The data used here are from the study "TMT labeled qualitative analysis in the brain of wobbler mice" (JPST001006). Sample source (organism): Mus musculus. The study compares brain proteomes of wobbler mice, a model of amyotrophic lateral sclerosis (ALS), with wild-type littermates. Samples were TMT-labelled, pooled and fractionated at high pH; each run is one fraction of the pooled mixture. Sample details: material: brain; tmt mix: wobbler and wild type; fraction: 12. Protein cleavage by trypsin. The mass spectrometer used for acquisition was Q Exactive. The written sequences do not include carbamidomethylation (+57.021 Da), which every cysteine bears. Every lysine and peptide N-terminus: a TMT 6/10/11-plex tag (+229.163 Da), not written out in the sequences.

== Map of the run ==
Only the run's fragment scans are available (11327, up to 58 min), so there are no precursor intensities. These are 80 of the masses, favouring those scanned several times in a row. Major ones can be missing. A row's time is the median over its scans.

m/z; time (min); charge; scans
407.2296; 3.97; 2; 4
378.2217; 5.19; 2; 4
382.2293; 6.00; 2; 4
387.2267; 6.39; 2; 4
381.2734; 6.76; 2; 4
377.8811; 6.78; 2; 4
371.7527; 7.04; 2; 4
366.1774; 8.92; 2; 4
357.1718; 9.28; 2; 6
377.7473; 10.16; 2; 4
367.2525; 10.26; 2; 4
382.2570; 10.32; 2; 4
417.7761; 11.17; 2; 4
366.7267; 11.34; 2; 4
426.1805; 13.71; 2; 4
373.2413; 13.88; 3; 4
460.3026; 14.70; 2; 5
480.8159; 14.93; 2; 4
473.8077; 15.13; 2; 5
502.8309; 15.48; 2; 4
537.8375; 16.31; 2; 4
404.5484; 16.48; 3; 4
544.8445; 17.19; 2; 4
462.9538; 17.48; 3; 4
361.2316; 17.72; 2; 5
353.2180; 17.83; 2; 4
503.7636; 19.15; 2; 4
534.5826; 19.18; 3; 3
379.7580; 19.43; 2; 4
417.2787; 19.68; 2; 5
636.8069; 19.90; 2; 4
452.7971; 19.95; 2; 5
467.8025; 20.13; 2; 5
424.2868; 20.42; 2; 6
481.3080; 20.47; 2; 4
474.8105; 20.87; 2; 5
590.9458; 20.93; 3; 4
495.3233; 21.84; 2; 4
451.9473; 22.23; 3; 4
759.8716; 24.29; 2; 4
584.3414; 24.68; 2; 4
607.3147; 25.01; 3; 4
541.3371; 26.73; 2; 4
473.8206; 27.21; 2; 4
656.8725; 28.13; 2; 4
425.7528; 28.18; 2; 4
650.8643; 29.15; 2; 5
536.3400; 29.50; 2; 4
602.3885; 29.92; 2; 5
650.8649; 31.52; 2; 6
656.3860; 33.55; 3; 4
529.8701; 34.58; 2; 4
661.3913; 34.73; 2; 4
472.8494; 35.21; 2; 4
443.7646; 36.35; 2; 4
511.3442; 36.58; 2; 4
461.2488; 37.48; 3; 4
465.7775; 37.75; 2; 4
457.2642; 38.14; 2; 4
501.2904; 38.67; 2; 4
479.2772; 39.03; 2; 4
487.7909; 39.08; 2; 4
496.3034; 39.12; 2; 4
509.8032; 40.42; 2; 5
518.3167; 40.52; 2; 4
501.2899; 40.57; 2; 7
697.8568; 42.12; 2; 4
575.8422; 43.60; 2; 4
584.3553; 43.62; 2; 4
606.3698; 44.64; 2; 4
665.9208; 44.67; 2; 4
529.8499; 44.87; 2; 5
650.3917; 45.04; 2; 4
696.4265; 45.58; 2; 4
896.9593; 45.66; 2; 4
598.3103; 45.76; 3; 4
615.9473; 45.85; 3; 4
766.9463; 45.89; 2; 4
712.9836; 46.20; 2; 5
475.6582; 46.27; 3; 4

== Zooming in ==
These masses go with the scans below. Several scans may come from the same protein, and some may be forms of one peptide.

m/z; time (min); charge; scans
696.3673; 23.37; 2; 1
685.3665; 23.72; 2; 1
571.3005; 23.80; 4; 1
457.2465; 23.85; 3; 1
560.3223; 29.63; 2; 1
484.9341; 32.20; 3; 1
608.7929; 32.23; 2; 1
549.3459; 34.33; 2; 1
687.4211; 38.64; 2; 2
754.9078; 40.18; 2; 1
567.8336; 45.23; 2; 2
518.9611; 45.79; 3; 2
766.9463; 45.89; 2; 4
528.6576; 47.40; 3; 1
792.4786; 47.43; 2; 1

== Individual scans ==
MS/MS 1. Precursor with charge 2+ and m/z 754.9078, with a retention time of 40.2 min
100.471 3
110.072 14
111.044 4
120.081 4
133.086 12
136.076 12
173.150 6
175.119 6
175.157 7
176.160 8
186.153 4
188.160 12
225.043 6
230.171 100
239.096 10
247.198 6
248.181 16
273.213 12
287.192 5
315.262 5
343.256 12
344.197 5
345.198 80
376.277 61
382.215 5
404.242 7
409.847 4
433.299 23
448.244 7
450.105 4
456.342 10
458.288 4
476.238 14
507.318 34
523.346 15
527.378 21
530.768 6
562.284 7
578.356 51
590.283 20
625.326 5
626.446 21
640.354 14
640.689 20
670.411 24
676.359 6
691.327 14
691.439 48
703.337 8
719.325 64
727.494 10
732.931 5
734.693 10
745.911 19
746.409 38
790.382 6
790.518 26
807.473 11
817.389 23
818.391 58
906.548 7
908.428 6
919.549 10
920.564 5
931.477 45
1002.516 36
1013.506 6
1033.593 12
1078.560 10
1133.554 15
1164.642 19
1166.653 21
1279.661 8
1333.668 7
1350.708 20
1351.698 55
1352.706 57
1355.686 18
Peptide call: DMNEVLAMK
ID confidence: 0.99
Assigned peaks: tag ion 230.17 | b1 345.20 | b4 719.33 | y1 376.28 | b5 818.39 | y3 578.36 | y4 691.44 | b6 931.48 | prec-17^2+ 746.41 | b7 1002.52 | y2 507.32 | b3 590.28 | y8 1164.64 | prec-18^2+ 745.91 | b8 1133.55 | a4 691.33 | b2 476.24 | y7 1033.59 | y6 919.55 | a3 562.28 | a2 448.24

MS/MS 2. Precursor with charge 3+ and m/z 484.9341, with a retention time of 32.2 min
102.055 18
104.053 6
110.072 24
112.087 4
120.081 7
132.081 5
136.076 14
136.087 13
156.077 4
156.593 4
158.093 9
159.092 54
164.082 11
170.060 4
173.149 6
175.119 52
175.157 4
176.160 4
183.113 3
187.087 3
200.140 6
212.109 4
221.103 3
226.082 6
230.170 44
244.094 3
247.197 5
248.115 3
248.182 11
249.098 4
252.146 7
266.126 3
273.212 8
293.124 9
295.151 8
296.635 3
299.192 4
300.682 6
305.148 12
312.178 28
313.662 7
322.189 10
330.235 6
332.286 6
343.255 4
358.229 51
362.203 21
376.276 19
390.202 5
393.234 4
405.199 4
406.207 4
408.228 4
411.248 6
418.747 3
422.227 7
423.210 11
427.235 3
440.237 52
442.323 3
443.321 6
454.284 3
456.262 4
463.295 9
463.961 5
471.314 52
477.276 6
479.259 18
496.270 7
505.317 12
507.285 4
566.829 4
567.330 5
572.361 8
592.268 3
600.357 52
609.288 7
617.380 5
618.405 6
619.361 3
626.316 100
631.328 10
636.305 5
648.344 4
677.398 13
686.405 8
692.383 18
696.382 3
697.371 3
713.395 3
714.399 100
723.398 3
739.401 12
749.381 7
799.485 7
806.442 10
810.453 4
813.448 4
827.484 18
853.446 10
Peptide call: QLENIWQHR
ID confidence: 0.99
Assigned peaks: b4 714.40 | y4 626.32 | Imm-W 159.09 | y3 440.24 | b3 600.36 | y1 175.12 | b2 471.31 | b1 358.23 | tag ion 230.17 | y2 312.18 | Imm-H 110.07 | prec-17^3+ 479.26 | b5 827.48 | Imm-E 102.06 | y5 739.40 | y4-17^2+ 305.15 | y3-17 423.21 | b8-17^2+ 631.33 | y6 853.45 | y1-17 158.09 | a3 572.36 | y2-17 295.15 | a4 686.41 | y4-17 609.29 | y4^2+ 313.66 | y3-18 422.23 | a5 799.49 | a2 443.32 | internal EN-18 226.08 | a1 330.24 | y2^2+ 156.59 | b5-17 810.45 | y3-17^2+ 212.11 | Imm-R-17 112.09 | b4-17 697.37 | b2-17 454.28 | b4-18 696.38 | internal QH 266.13 | internal EN 244.09

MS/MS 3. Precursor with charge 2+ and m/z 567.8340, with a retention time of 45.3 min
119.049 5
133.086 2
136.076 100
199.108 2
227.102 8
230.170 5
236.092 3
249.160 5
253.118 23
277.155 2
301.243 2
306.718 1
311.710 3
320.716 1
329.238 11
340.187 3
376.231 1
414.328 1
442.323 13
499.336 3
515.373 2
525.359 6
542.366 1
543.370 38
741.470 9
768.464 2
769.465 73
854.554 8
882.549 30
Peptide call: VLTPELYA
ID confidence: 0.98
Assigned peaks: Imm-Y 136.08 | b5 769.47 | b3 543.37 | b6 882.55 | y2 253.12 | b2 442.32 | b1 329.24 | a5 741.47 | a6 854.55 | internal PE 227.10 | b3-18 525.36 | tag ion 230.17 | internal LY-28 249.16 | internal PEL 340.19 | a1 301.24 | internal TP 199.11 | a3 515.37 | internal LY 277.16 | a2 414.33

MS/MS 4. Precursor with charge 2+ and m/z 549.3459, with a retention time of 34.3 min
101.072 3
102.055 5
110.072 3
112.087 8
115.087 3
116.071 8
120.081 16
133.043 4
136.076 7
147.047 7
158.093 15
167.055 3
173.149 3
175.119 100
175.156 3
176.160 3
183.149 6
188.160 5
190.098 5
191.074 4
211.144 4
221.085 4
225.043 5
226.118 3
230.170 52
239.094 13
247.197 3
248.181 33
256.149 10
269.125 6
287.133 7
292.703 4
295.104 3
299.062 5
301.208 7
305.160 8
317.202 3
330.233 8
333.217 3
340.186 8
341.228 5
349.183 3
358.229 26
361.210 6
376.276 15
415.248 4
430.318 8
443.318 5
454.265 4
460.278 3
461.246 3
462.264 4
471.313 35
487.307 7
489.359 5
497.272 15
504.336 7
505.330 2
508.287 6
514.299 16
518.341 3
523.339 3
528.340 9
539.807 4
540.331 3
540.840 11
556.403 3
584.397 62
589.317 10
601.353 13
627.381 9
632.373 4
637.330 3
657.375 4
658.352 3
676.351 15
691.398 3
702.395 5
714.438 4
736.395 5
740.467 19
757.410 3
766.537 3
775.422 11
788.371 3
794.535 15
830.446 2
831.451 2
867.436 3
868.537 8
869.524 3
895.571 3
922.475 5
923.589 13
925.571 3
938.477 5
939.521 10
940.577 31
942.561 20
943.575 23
Peptide call: QLLPLER
ID confidence: 0.98
Assigned peaks: y1 175.12 | b3 584.40 | tag ion 230.17 | b2 471.31 | b1 358.23 | y6 740.47 | y4 514.30 | y4-17 497.27 | b5 794.54 | y1-17 158.09 | prec-17^2+ 540.84 | y5 627.38 | Imm-R-17 112.09 | internal PLE 340.19 | a1 330.23 | y2-17 287.13 | Imm-E 102.06 | a2 443.32 | a3 556.40 | Imm-Q 101.07 | a5 766.54

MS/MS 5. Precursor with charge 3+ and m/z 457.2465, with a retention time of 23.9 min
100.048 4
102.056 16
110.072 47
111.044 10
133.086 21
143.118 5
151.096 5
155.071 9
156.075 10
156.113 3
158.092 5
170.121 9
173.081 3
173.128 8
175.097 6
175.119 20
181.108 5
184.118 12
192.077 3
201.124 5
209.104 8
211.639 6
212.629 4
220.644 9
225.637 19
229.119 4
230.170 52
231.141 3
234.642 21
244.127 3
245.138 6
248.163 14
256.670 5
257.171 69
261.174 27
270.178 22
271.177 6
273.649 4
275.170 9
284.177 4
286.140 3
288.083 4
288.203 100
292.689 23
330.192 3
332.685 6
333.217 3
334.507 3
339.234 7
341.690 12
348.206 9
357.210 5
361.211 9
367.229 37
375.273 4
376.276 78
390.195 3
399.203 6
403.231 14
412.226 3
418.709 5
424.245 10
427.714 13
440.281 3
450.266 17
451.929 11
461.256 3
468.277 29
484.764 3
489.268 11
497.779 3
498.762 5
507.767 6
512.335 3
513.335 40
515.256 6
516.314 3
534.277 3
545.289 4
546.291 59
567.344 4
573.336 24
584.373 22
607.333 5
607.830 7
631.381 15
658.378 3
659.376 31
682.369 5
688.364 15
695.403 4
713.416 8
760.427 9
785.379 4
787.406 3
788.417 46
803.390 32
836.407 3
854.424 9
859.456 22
Peptide call: HTVDDGLDIR
ID confidence: 0.99
Assigned peaks: y2 288.20 | tag ion 230.17 | Imm-H 110.07 | b1 367.23 | y7 803.39 | b2 468.28 | y5 573.34 | b2^2+ 234.64 | y1 175.12 | b2-18^2+ 225.64 | b2-18 450.27 | y6 688.36 | y3 403.23 | b6^2+ 427.71 | b1^2+ 184.12 | b4^2+ 341.69 | b6 854.42 | b3-18^2+ 275.17 | a1 339.23 | b5^2+ 399.20 | b4-18^2+ 332.69 | y2-17 271.18 | b6-18^2+ 418.71 | y1-17 158.09 | b4 682.37 | b3^2+ 284.18 | y7-18 785.38 | internal DDG 288.08 | b3 567.34 | y4 516.31 | b6-18 836.41 | b5-18^2+ 390.20 | a2 440.28 | internal DGL 286.14
Probably mixed in: MQGLEAHK, charge 3, m/z 457.93; its peaks: y1 376.28 | b2 489.27 | y2 513.34 | b3 546.29 | y3 584.37 | b4 659.38 | y4 713.42 | b5 788.42 | b6 859.46

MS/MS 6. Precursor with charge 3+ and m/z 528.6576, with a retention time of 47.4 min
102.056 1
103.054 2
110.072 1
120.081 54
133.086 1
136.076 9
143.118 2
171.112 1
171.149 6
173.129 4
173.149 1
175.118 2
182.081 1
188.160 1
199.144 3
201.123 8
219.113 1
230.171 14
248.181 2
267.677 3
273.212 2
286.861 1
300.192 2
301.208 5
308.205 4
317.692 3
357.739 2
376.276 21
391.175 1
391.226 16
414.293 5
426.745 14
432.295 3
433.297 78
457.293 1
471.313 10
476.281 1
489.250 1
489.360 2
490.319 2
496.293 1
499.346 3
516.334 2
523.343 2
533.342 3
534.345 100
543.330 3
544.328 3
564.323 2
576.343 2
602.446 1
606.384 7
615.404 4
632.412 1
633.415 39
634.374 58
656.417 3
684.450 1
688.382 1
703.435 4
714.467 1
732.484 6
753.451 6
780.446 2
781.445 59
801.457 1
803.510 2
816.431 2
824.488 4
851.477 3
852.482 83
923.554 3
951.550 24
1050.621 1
Peptide call: ALGYFAVVTGK
ID confidence: 0.99
Assigned peaks: y3 534.35 | b6 852.48 | y2 433.30 | b5 781.45 | b4 634.37 | Imm-F 120.08 | y4 633.42 | b7 951.55 | y1 376.28 | tag ion 230.17 | b3 471.31 | Imm-Y 136.08 | internal VT 201.12 | a4 606.38 | internal VV-28 171.15 | y5 732.48 | a5 753.45 | b1 301.21 | b2 414.29 | y4-18 615.40 | a6 824.49 | internal VT-28 173.13 | y4-18^2+ 308.21 | y3^2+ 267.68 | internal VV 199.14 | a7 923.55 | internal LG-28 143.12 | y3-18 516.33 | y5-18^2+ 357.74 | a1 273.21 | internal VVT 300.19 | y5-18 714.47 | internal LG 171.11 | b8 1050.62 | internal FA 219.11

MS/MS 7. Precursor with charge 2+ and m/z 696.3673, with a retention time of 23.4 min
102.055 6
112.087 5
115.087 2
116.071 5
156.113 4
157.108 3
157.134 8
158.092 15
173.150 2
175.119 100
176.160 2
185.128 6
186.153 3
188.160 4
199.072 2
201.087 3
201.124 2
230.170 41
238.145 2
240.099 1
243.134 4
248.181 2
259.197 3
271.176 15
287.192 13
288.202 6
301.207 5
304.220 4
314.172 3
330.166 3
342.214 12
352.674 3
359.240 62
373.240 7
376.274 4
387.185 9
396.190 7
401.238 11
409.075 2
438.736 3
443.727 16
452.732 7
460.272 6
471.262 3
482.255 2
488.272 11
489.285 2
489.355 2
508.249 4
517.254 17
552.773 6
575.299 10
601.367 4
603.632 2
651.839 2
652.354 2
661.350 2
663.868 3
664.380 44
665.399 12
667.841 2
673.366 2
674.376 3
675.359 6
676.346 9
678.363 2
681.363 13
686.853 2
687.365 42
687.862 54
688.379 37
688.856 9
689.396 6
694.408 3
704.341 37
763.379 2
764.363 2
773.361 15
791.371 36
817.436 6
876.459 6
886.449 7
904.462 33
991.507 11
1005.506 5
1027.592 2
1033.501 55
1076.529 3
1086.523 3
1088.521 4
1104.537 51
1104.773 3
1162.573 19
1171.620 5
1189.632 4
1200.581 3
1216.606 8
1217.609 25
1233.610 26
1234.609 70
Peptide call: GNSSESIEAIR
ID confidence: 0.99
Assigned peaks: y1 175.12 | y3 359.24 | b8 1033.50 | prec-17^2+ 687.86 | b9 1104.54 | prec-18^2+ 687.37 | tag ion 230.17 | b5 704.34 | b6 791.37 | b7 904.46 | b6-18 773.36 | y2-17 271.18 | y1-17 158.09 | b1 287.19 | y3-17 342.21 | b2 401.24 | y9 991.51 | b4 575.30 | a5 676.35 | internal AI-28 157.13 | a2 373.24 | b7-18 886.45 | a7 876.46 | a3 460.27 | internal AI 185.13 | Imm-E 102.06 | y7 817.44 | y2 288.20 | a8 1005.51 | Imm-R-17 112.09 | y10-17 1088.52 | y5 601.37 | internal IE 243.13 | y1-18 157.11 | internal IEA 314.17 | b9-18 1086.52 | internal ESI 330.17 | a1 259.20 | internal EA 201.09 | internal SI 201.12 | a6 763.38

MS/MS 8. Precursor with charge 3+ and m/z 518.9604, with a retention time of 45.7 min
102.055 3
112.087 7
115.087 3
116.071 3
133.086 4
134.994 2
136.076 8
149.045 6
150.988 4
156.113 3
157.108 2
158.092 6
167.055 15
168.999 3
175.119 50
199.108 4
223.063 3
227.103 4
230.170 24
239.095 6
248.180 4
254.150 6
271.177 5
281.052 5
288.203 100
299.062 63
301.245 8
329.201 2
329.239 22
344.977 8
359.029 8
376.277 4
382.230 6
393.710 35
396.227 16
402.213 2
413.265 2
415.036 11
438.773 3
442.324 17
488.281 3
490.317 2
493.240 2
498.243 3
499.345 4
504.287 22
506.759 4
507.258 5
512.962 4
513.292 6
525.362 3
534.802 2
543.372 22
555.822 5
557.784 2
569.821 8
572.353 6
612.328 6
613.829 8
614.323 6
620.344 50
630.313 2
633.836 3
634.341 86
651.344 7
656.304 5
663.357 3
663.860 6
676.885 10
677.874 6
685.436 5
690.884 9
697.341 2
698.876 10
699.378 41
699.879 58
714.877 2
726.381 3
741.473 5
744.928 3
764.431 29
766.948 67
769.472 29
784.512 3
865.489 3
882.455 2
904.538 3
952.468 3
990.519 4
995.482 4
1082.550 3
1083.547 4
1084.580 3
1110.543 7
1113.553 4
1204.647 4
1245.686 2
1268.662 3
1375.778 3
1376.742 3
Against scan 3, this peptide measures about 420.21 Da heavier. Recurring here: scan 3's b1, b2 and b3.
Peptide call: VLTPELYAELR with a sodium ion in place of a proton (+21.982 Da); the site is not settled
ID confidence: 0.90
Assigned peaks: y2 288.20 | y1 175.12 | y6 764.43 | tag ion 230.17 | b1 329.24 | b3 543.37 | b2 442.32 | Imm-Y 136.08 | a1 301.25 | y10^2+ 613.83 | y5 651.34 | Imm-R-17 112.09 | y1-17 158.09 | prec-17^3+ 513.29 | y2-17 271.18 | y8^2+ M+1 507.26 | y8^2+ 506.76 | prec-18^3+ 512.96 | y9 1113.55 | y8-17 995.48 | b3-18 525.36 | y4 488.28 | y8-17^2+ 498.24 | Imm-E 102.06 | b6 904.54 | y1-18 157.11

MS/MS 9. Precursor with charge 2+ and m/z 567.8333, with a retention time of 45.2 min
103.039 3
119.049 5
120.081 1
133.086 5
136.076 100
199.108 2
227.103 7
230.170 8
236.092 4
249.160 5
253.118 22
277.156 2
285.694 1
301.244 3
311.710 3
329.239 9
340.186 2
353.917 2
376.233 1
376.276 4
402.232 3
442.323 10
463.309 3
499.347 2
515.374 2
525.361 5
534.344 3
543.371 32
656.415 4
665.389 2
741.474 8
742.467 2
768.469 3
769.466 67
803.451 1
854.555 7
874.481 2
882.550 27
The same precursor as scan 3 and at about the same time. Shared peaks include that scan's b1, b2, b3, b5, b6 and y2.
Peptide call: VLTPELYA
ID confidence: 0.95
Assigned peaks: Imm-Y 136.08 | b5 769.47 | b3 543.37 | b6 882.55 | y2 253.12 | b2 442.32 | b1 329.24 | a5 741.47 | tag ion 230.17 | a6 854.56 | internal PE 227.10 | b3-18 525.36 | internal LY-28 249.16 | a1 301.24 | internal PEL 340.19 | internal LY 277.16 | internal TP 199.11 | a3 515.37

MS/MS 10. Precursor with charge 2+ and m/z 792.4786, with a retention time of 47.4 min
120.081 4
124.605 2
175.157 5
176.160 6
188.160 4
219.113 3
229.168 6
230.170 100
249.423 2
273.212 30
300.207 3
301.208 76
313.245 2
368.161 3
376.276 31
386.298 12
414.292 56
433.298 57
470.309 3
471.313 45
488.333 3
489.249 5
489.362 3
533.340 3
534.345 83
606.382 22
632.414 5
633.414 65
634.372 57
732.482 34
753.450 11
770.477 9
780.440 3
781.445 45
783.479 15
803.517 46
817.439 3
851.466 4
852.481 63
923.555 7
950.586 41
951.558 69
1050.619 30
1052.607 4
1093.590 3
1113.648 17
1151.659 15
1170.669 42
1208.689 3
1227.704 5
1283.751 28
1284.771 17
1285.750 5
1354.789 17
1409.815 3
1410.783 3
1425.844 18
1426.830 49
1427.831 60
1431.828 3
Same neutral mass as scan 6, in a different charge state and at about the same time. Recurring here: scan 6's b6, b7, b8, y1, y2, y3, y4 and y5.
Peptide call: ALGYFAVVTGK
ID confidence: 0.99
Assigned peaks: tag ion 230.17 | y3 534.35 | b1 301.21 | b7 951.56 | y4 633.41 | b6 852.48 | b4 634.37 | y2 433.30 | b2 414.29 | y6 803.52 | b5 781.45 | b3 471.31 | y9 1170.67 | y7 950.59 | y5 732.48 | y1 376.28 | b8 1050.62 | a1 273.21 | y10 1283.75 | a4 606.38 | y8 1113.65 | prec-18^2+ 783.48 | b9 1151.66 | a2 386.30 | a5 753.45 | a7 923.56 | Imm-F 120.08 | internal GYF 368.16 | internal FA 219.11 | b10 1208.69

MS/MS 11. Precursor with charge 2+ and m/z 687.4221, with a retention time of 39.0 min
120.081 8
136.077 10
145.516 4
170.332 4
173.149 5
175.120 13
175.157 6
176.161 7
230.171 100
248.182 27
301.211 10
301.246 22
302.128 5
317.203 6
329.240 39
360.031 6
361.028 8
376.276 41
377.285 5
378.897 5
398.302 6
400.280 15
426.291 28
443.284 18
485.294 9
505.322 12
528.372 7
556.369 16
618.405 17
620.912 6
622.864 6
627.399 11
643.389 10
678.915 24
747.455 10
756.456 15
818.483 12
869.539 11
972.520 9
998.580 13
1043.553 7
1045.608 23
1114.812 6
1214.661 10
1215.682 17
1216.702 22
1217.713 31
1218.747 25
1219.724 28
Peptide call: VNLAELEK
ID confidence: 0.99
Assigned peaks: tag ion 230.17 | y1 376.28 | b1 329.24 | prec-17^2+ 678.92 | y7 1045.61 | a1 301.25 | b2 443.28 | y3 618.41 | b3 556.37 | b5 756.46 | b7 998.58 | y5 818.48 | y2 505.32 | b4 627.40 | b6 869.54 | y4 747.46 | a3 528.37

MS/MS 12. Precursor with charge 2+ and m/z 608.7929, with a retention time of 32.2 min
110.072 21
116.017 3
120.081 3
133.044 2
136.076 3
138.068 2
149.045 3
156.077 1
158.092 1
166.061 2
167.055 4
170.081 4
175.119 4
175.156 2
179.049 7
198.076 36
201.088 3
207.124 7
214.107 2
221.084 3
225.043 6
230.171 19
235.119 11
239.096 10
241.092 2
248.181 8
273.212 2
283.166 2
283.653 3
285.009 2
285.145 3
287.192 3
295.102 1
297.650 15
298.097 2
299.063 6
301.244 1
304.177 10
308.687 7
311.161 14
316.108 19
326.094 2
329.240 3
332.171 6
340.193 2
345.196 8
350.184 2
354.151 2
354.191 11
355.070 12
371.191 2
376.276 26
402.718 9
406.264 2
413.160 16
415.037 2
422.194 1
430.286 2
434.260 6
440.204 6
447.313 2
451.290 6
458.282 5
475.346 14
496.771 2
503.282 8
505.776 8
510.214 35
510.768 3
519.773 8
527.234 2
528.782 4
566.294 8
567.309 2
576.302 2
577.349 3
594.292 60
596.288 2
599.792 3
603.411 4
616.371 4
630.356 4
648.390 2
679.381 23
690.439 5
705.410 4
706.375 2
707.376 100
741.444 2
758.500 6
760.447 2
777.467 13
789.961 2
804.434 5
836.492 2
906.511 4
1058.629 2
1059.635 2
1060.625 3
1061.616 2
Peptide call: GFCLPPHC
ID confidence: 0.99
Assigned peaks: b4 707.38 | b3 594.29 | y4 510.21 | a4 679.38 | Imm-H 110.07 | tag ion 230.17 | y2 316.11 | y3 413.16 | b7^2+ 519.77 | a3 566.29 | y1 179.05 | b2 434.26 | internal PPH 332.17 | b5 804.43 | b1 287.19 | Imm-F 120.08 | prec-18^2+ 599.79 | b7-18^2+ 510.77 | Imm-C(cam) 133.04 | y2-18 298.10 | a2 406.26

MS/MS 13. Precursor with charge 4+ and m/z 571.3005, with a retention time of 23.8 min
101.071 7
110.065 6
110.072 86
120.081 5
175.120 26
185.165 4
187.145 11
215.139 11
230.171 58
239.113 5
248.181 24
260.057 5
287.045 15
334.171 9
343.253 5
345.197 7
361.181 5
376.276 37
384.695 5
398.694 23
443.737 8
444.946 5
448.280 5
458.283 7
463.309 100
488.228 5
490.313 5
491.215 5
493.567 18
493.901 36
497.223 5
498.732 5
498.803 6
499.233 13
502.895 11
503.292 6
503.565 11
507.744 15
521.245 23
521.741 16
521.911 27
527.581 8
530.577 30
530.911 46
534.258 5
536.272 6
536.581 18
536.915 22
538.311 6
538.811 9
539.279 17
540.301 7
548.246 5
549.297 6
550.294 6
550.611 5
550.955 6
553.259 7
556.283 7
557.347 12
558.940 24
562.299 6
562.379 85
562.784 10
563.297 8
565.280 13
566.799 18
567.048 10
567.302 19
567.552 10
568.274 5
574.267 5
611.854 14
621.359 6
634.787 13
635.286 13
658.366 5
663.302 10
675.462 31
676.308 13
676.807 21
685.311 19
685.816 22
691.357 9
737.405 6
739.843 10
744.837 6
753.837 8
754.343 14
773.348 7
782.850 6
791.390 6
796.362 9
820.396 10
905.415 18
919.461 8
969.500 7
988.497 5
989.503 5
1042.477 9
Peptide call: LCCQNHPETHTLVSK
ID confidence: 0.99
Assigned peaks: y2 463.31 | Imm-H 110.07 | y3 562.38 | tag ion 230.17 | y1 376.28 | y4 675.46 | b11^3+ M+1 536.92 | b9^2+ M+1 685.82 | b9-17^2+ 676.81 | b9^2+ 685.31 | prec-17^4+ M+1 567.30 | b11^3+ 536.58 | b5 905.42 | prec-18^4+ 566.80 | b6^2+ 521.74 | y9-18^2+ 611.85 | b10^2+ M+1 754.34 | b8^2+ M+1 635.29 | b9-18^2+ 676.31 | b8^2+ 634.79 | b10^3+ 502.90 | prec-17^4+ M+2 567.55 | prec-17^4+ 567.05 | b6 1042.48 | b10^2+ 753.84 | Imm-Q 101.07 | y11-18^2+ 737.41 | b10-18^2+ 744.84 | b2 503.29 | y7-18^2+ 498.80 | b1 343.25 | y6-18^2+ 448.28 | b12^3+ 574.27

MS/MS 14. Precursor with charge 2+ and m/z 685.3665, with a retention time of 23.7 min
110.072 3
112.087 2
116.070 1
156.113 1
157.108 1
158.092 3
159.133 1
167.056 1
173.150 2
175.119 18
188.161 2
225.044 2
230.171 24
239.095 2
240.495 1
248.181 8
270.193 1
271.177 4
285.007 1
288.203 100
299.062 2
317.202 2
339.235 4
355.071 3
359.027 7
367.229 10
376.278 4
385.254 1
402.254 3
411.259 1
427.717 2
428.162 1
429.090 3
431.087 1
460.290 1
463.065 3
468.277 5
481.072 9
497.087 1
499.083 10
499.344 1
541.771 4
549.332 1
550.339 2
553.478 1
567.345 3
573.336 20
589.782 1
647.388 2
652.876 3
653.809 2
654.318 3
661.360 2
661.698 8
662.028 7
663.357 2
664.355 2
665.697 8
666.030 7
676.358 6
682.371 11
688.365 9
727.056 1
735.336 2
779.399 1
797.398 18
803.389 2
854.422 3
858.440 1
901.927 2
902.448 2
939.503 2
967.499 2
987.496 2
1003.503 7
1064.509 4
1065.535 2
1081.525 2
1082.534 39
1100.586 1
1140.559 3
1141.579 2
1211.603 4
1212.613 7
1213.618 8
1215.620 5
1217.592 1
Same neutral mass as scan 5, at another charge and at about the same time. Shared peaks include scan 5's b4, b6, b6^2+, y1, y2, y5, y6 and y7.
Peptide call: HTVDDGLDIR
ID confidence: 0.99
Assigned peaks: y2 288.20 | b8 1082.53 | tag ion 230.17 | y5 573.34 | y1 175.12 | b5 797.40 | b4 682.37 | b1 367.23 | y6 688.37 | y9 1003.50 | prec-18^2+ 676.36 | b2 468.28 | b8^2+ 541.77 | y2-17 271.18 | a1 339.24 | b3 567.35 | y1-17 158.09 | Imm-H 110.07 | b6 854.42 | b7 967.50 | b4-18 664.36 | Imm-R-17 112.09 | b6^2+ 427.72 | y8 902.45 | y7 803.39 | y1-18 157.11 | y2-18 270.19 | b3-18 549.33

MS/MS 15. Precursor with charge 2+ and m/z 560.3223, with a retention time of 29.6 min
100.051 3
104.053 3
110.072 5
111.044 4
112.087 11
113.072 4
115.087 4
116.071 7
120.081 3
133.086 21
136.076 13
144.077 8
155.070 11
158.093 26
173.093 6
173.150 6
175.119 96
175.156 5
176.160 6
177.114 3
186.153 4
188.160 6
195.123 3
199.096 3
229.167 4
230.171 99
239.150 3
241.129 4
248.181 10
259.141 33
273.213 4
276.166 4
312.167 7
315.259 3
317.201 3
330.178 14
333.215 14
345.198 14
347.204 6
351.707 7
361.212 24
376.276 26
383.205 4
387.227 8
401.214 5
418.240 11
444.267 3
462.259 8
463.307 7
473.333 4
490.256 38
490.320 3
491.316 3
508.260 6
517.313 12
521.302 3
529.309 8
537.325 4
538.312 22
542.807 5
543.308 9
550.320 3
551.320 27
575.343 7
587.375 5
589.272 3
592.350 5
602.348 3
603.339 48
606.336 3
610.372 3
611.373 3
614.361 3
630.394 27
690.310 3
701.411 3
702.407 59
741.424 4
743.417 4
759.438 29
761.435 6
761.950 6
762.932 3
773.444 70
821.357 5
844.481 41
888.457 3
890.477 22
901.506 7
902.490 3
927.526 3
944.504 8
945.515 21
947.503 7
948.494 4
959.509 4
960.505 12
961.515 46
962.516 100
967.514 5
Peptide call: MELVAATR
ID confidence: 0.99
Assigned peaks: tag ion 230.17 | y1 175.12 | b5 773.44 | b4 702.41 | b3 603.34 | b6 844.48 | b2 490.26 | y2-17 259.14 | y7 759.44 | prec-18^2+ 551.32 | y6 630.39 | y1-17 158.09 | b1 361.21 | y3-17 330.18 | a1 333.22 | y5 517.31 | y4 418.24 | Imm-R-17 112.09 | a2 462.26 | a3 575.34 | internal AT 173.09 | y3 347.20 | y4-17 401.21 | y2 276.17 | y7-18 741.42 | b7-18 927.53 | Imm-M 104.05

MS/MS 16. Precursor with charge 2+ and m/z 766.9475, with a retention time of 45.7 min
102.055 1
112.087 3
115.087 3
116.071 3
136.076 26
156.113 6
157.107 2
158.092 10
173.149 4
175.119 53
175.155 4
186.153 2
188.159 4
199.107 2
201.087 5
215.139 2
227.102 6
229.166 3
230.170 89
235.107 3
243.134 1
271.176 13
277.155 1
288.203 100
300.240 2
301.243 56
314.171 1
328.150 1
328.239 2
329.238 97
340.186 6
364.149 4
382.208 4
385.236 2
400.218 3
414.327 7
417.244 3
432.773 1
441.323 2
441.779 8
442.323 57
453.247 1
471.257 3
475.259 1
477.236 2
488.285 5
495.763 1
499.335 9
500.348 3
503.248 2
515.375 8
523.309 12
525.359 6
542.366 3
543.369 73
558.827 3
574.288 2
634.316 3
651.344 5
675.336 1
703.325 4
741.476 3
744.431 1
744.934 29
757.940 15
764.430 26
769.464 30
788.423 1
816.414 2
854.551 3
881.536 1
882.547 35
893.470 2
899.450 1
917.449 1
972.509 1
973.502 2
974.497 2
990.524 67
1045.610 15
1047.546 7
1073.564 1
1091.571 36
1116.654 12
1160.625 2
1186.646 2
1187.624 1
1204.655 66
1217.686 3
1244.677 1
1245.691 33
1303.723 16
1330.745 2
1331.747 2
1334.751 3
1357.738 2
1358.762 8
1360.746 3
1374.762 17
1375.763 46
Compared with scan 8, the neutral mass is about 21.98 Da lighter. The peaks in common include scan 8's b1, b2, b3, y1, y2, y4, y5 and y6. Shifted by that mass, divided by the ion's charge: that scan's b6 to 882.55, y8^2+ to 495.76, y9 to 1091.57.
Peptide call: VLTPELYAELR
ID confidence: 0.99
Assigned peaks: y2 288.20 | b1 329.24 | tag ion 230.17 | b3 543.37 | y8 990.52 | y10 1204.66 | b2 442.32 | a1 301.24 | y1 175.12 | y9 1091.57 | b6 882.55 | b9 1245.69 | b5 769.46 | Imm-Y 136.08 | y6 764.43 | b7 1045.61 | prec-18^2+ 757.94 | y2-17 271.18 | b8 1116.65 | y1-17 158.09 | b10 1358.76 | a3 515.38 | a2 414.33 | internal PEL 340.19 | b3-18 525.36 | internal PE 227.10 | y5 651.34 | y4 488.29 | internal AE 201.09 | internal YAE 364.15 | internal PELYAE 703.33 | y4-17 471.26 | y3 417.24 | Imm-R-17 112.09 | a6 854.55 | y5-17 634.32 | internal YA 235.11 | y3-17 400.22 | y8-17 M+1 974.50 | internal TP 199.11 | internal ELYA 477.24 | y1-18 157.11 | internal LT 215.14 | y7 893.47 | y8-17 973.50 | internal PELYA 574.29 | internal PELY 503.25 | y10-18 1186.65 | y10-17 1187.62 | y9-18 1073.56 | internal AEL 314.17 | internal LY 277.16 | Imm-E 102.06 | y8-18 972.51 | y8^2+ 495.76 | internal TPE 328.15 | internal EL 243.13

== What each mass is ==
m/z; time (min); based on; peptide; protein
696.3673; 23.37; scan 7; GNSSESIEAIR; Opa1
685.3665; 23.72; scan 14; HTVDDGLDIR; Cand1
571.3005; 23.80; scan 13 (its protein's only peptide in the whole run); LCCQNHPETHTLVSK; Znfx1 (rests on one peptide)
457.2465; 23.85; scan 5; HTVDDGLDIR; Cand1
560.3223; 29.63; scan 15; MELVAATR; Ttyh1
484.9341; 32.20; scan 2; QLENIWQHR; Trio
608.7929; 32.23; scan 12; GFCLPPHC; Ckb
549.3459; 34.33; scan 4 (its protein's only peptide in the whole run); QLLPLER; Camkk1 (rests on one peptide)
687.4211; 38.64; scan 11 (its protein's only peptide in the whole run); VNLAELEK; Daam2 (rests on one peptide)
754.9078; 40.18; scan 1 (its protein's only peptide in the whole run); DMNEVLAMK; Ankmy2 (rests on one peptide)
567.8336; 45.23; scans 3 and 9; VLTPELYA; Ckb
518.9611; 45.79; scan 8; VLTPELYAELR and a sodium ion in place of a proton (+21.982 Da), position not fixed by the fragments; Ckb
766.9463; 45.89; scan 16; VLTPELYAELR; Ckb
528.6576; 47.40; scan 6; ALGYFAVVTGK; Opa1
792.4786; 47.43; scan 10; ALGYFAVVTGK; Opa1

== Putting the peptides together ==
- Scans 3, 8, 9, 12 and 16: 3 peptides of Creatine kinase B-type (Ckb, Q04447). These scans cover residues 33-43 and 139-146 of its 381 residues.
- Scans 6, 7 and 10: 2 peptides of Dynamin-like GTPase OPA1, mitochondrial (Opa1, P58281). These scans cover residues 495-516 of its 960 residues.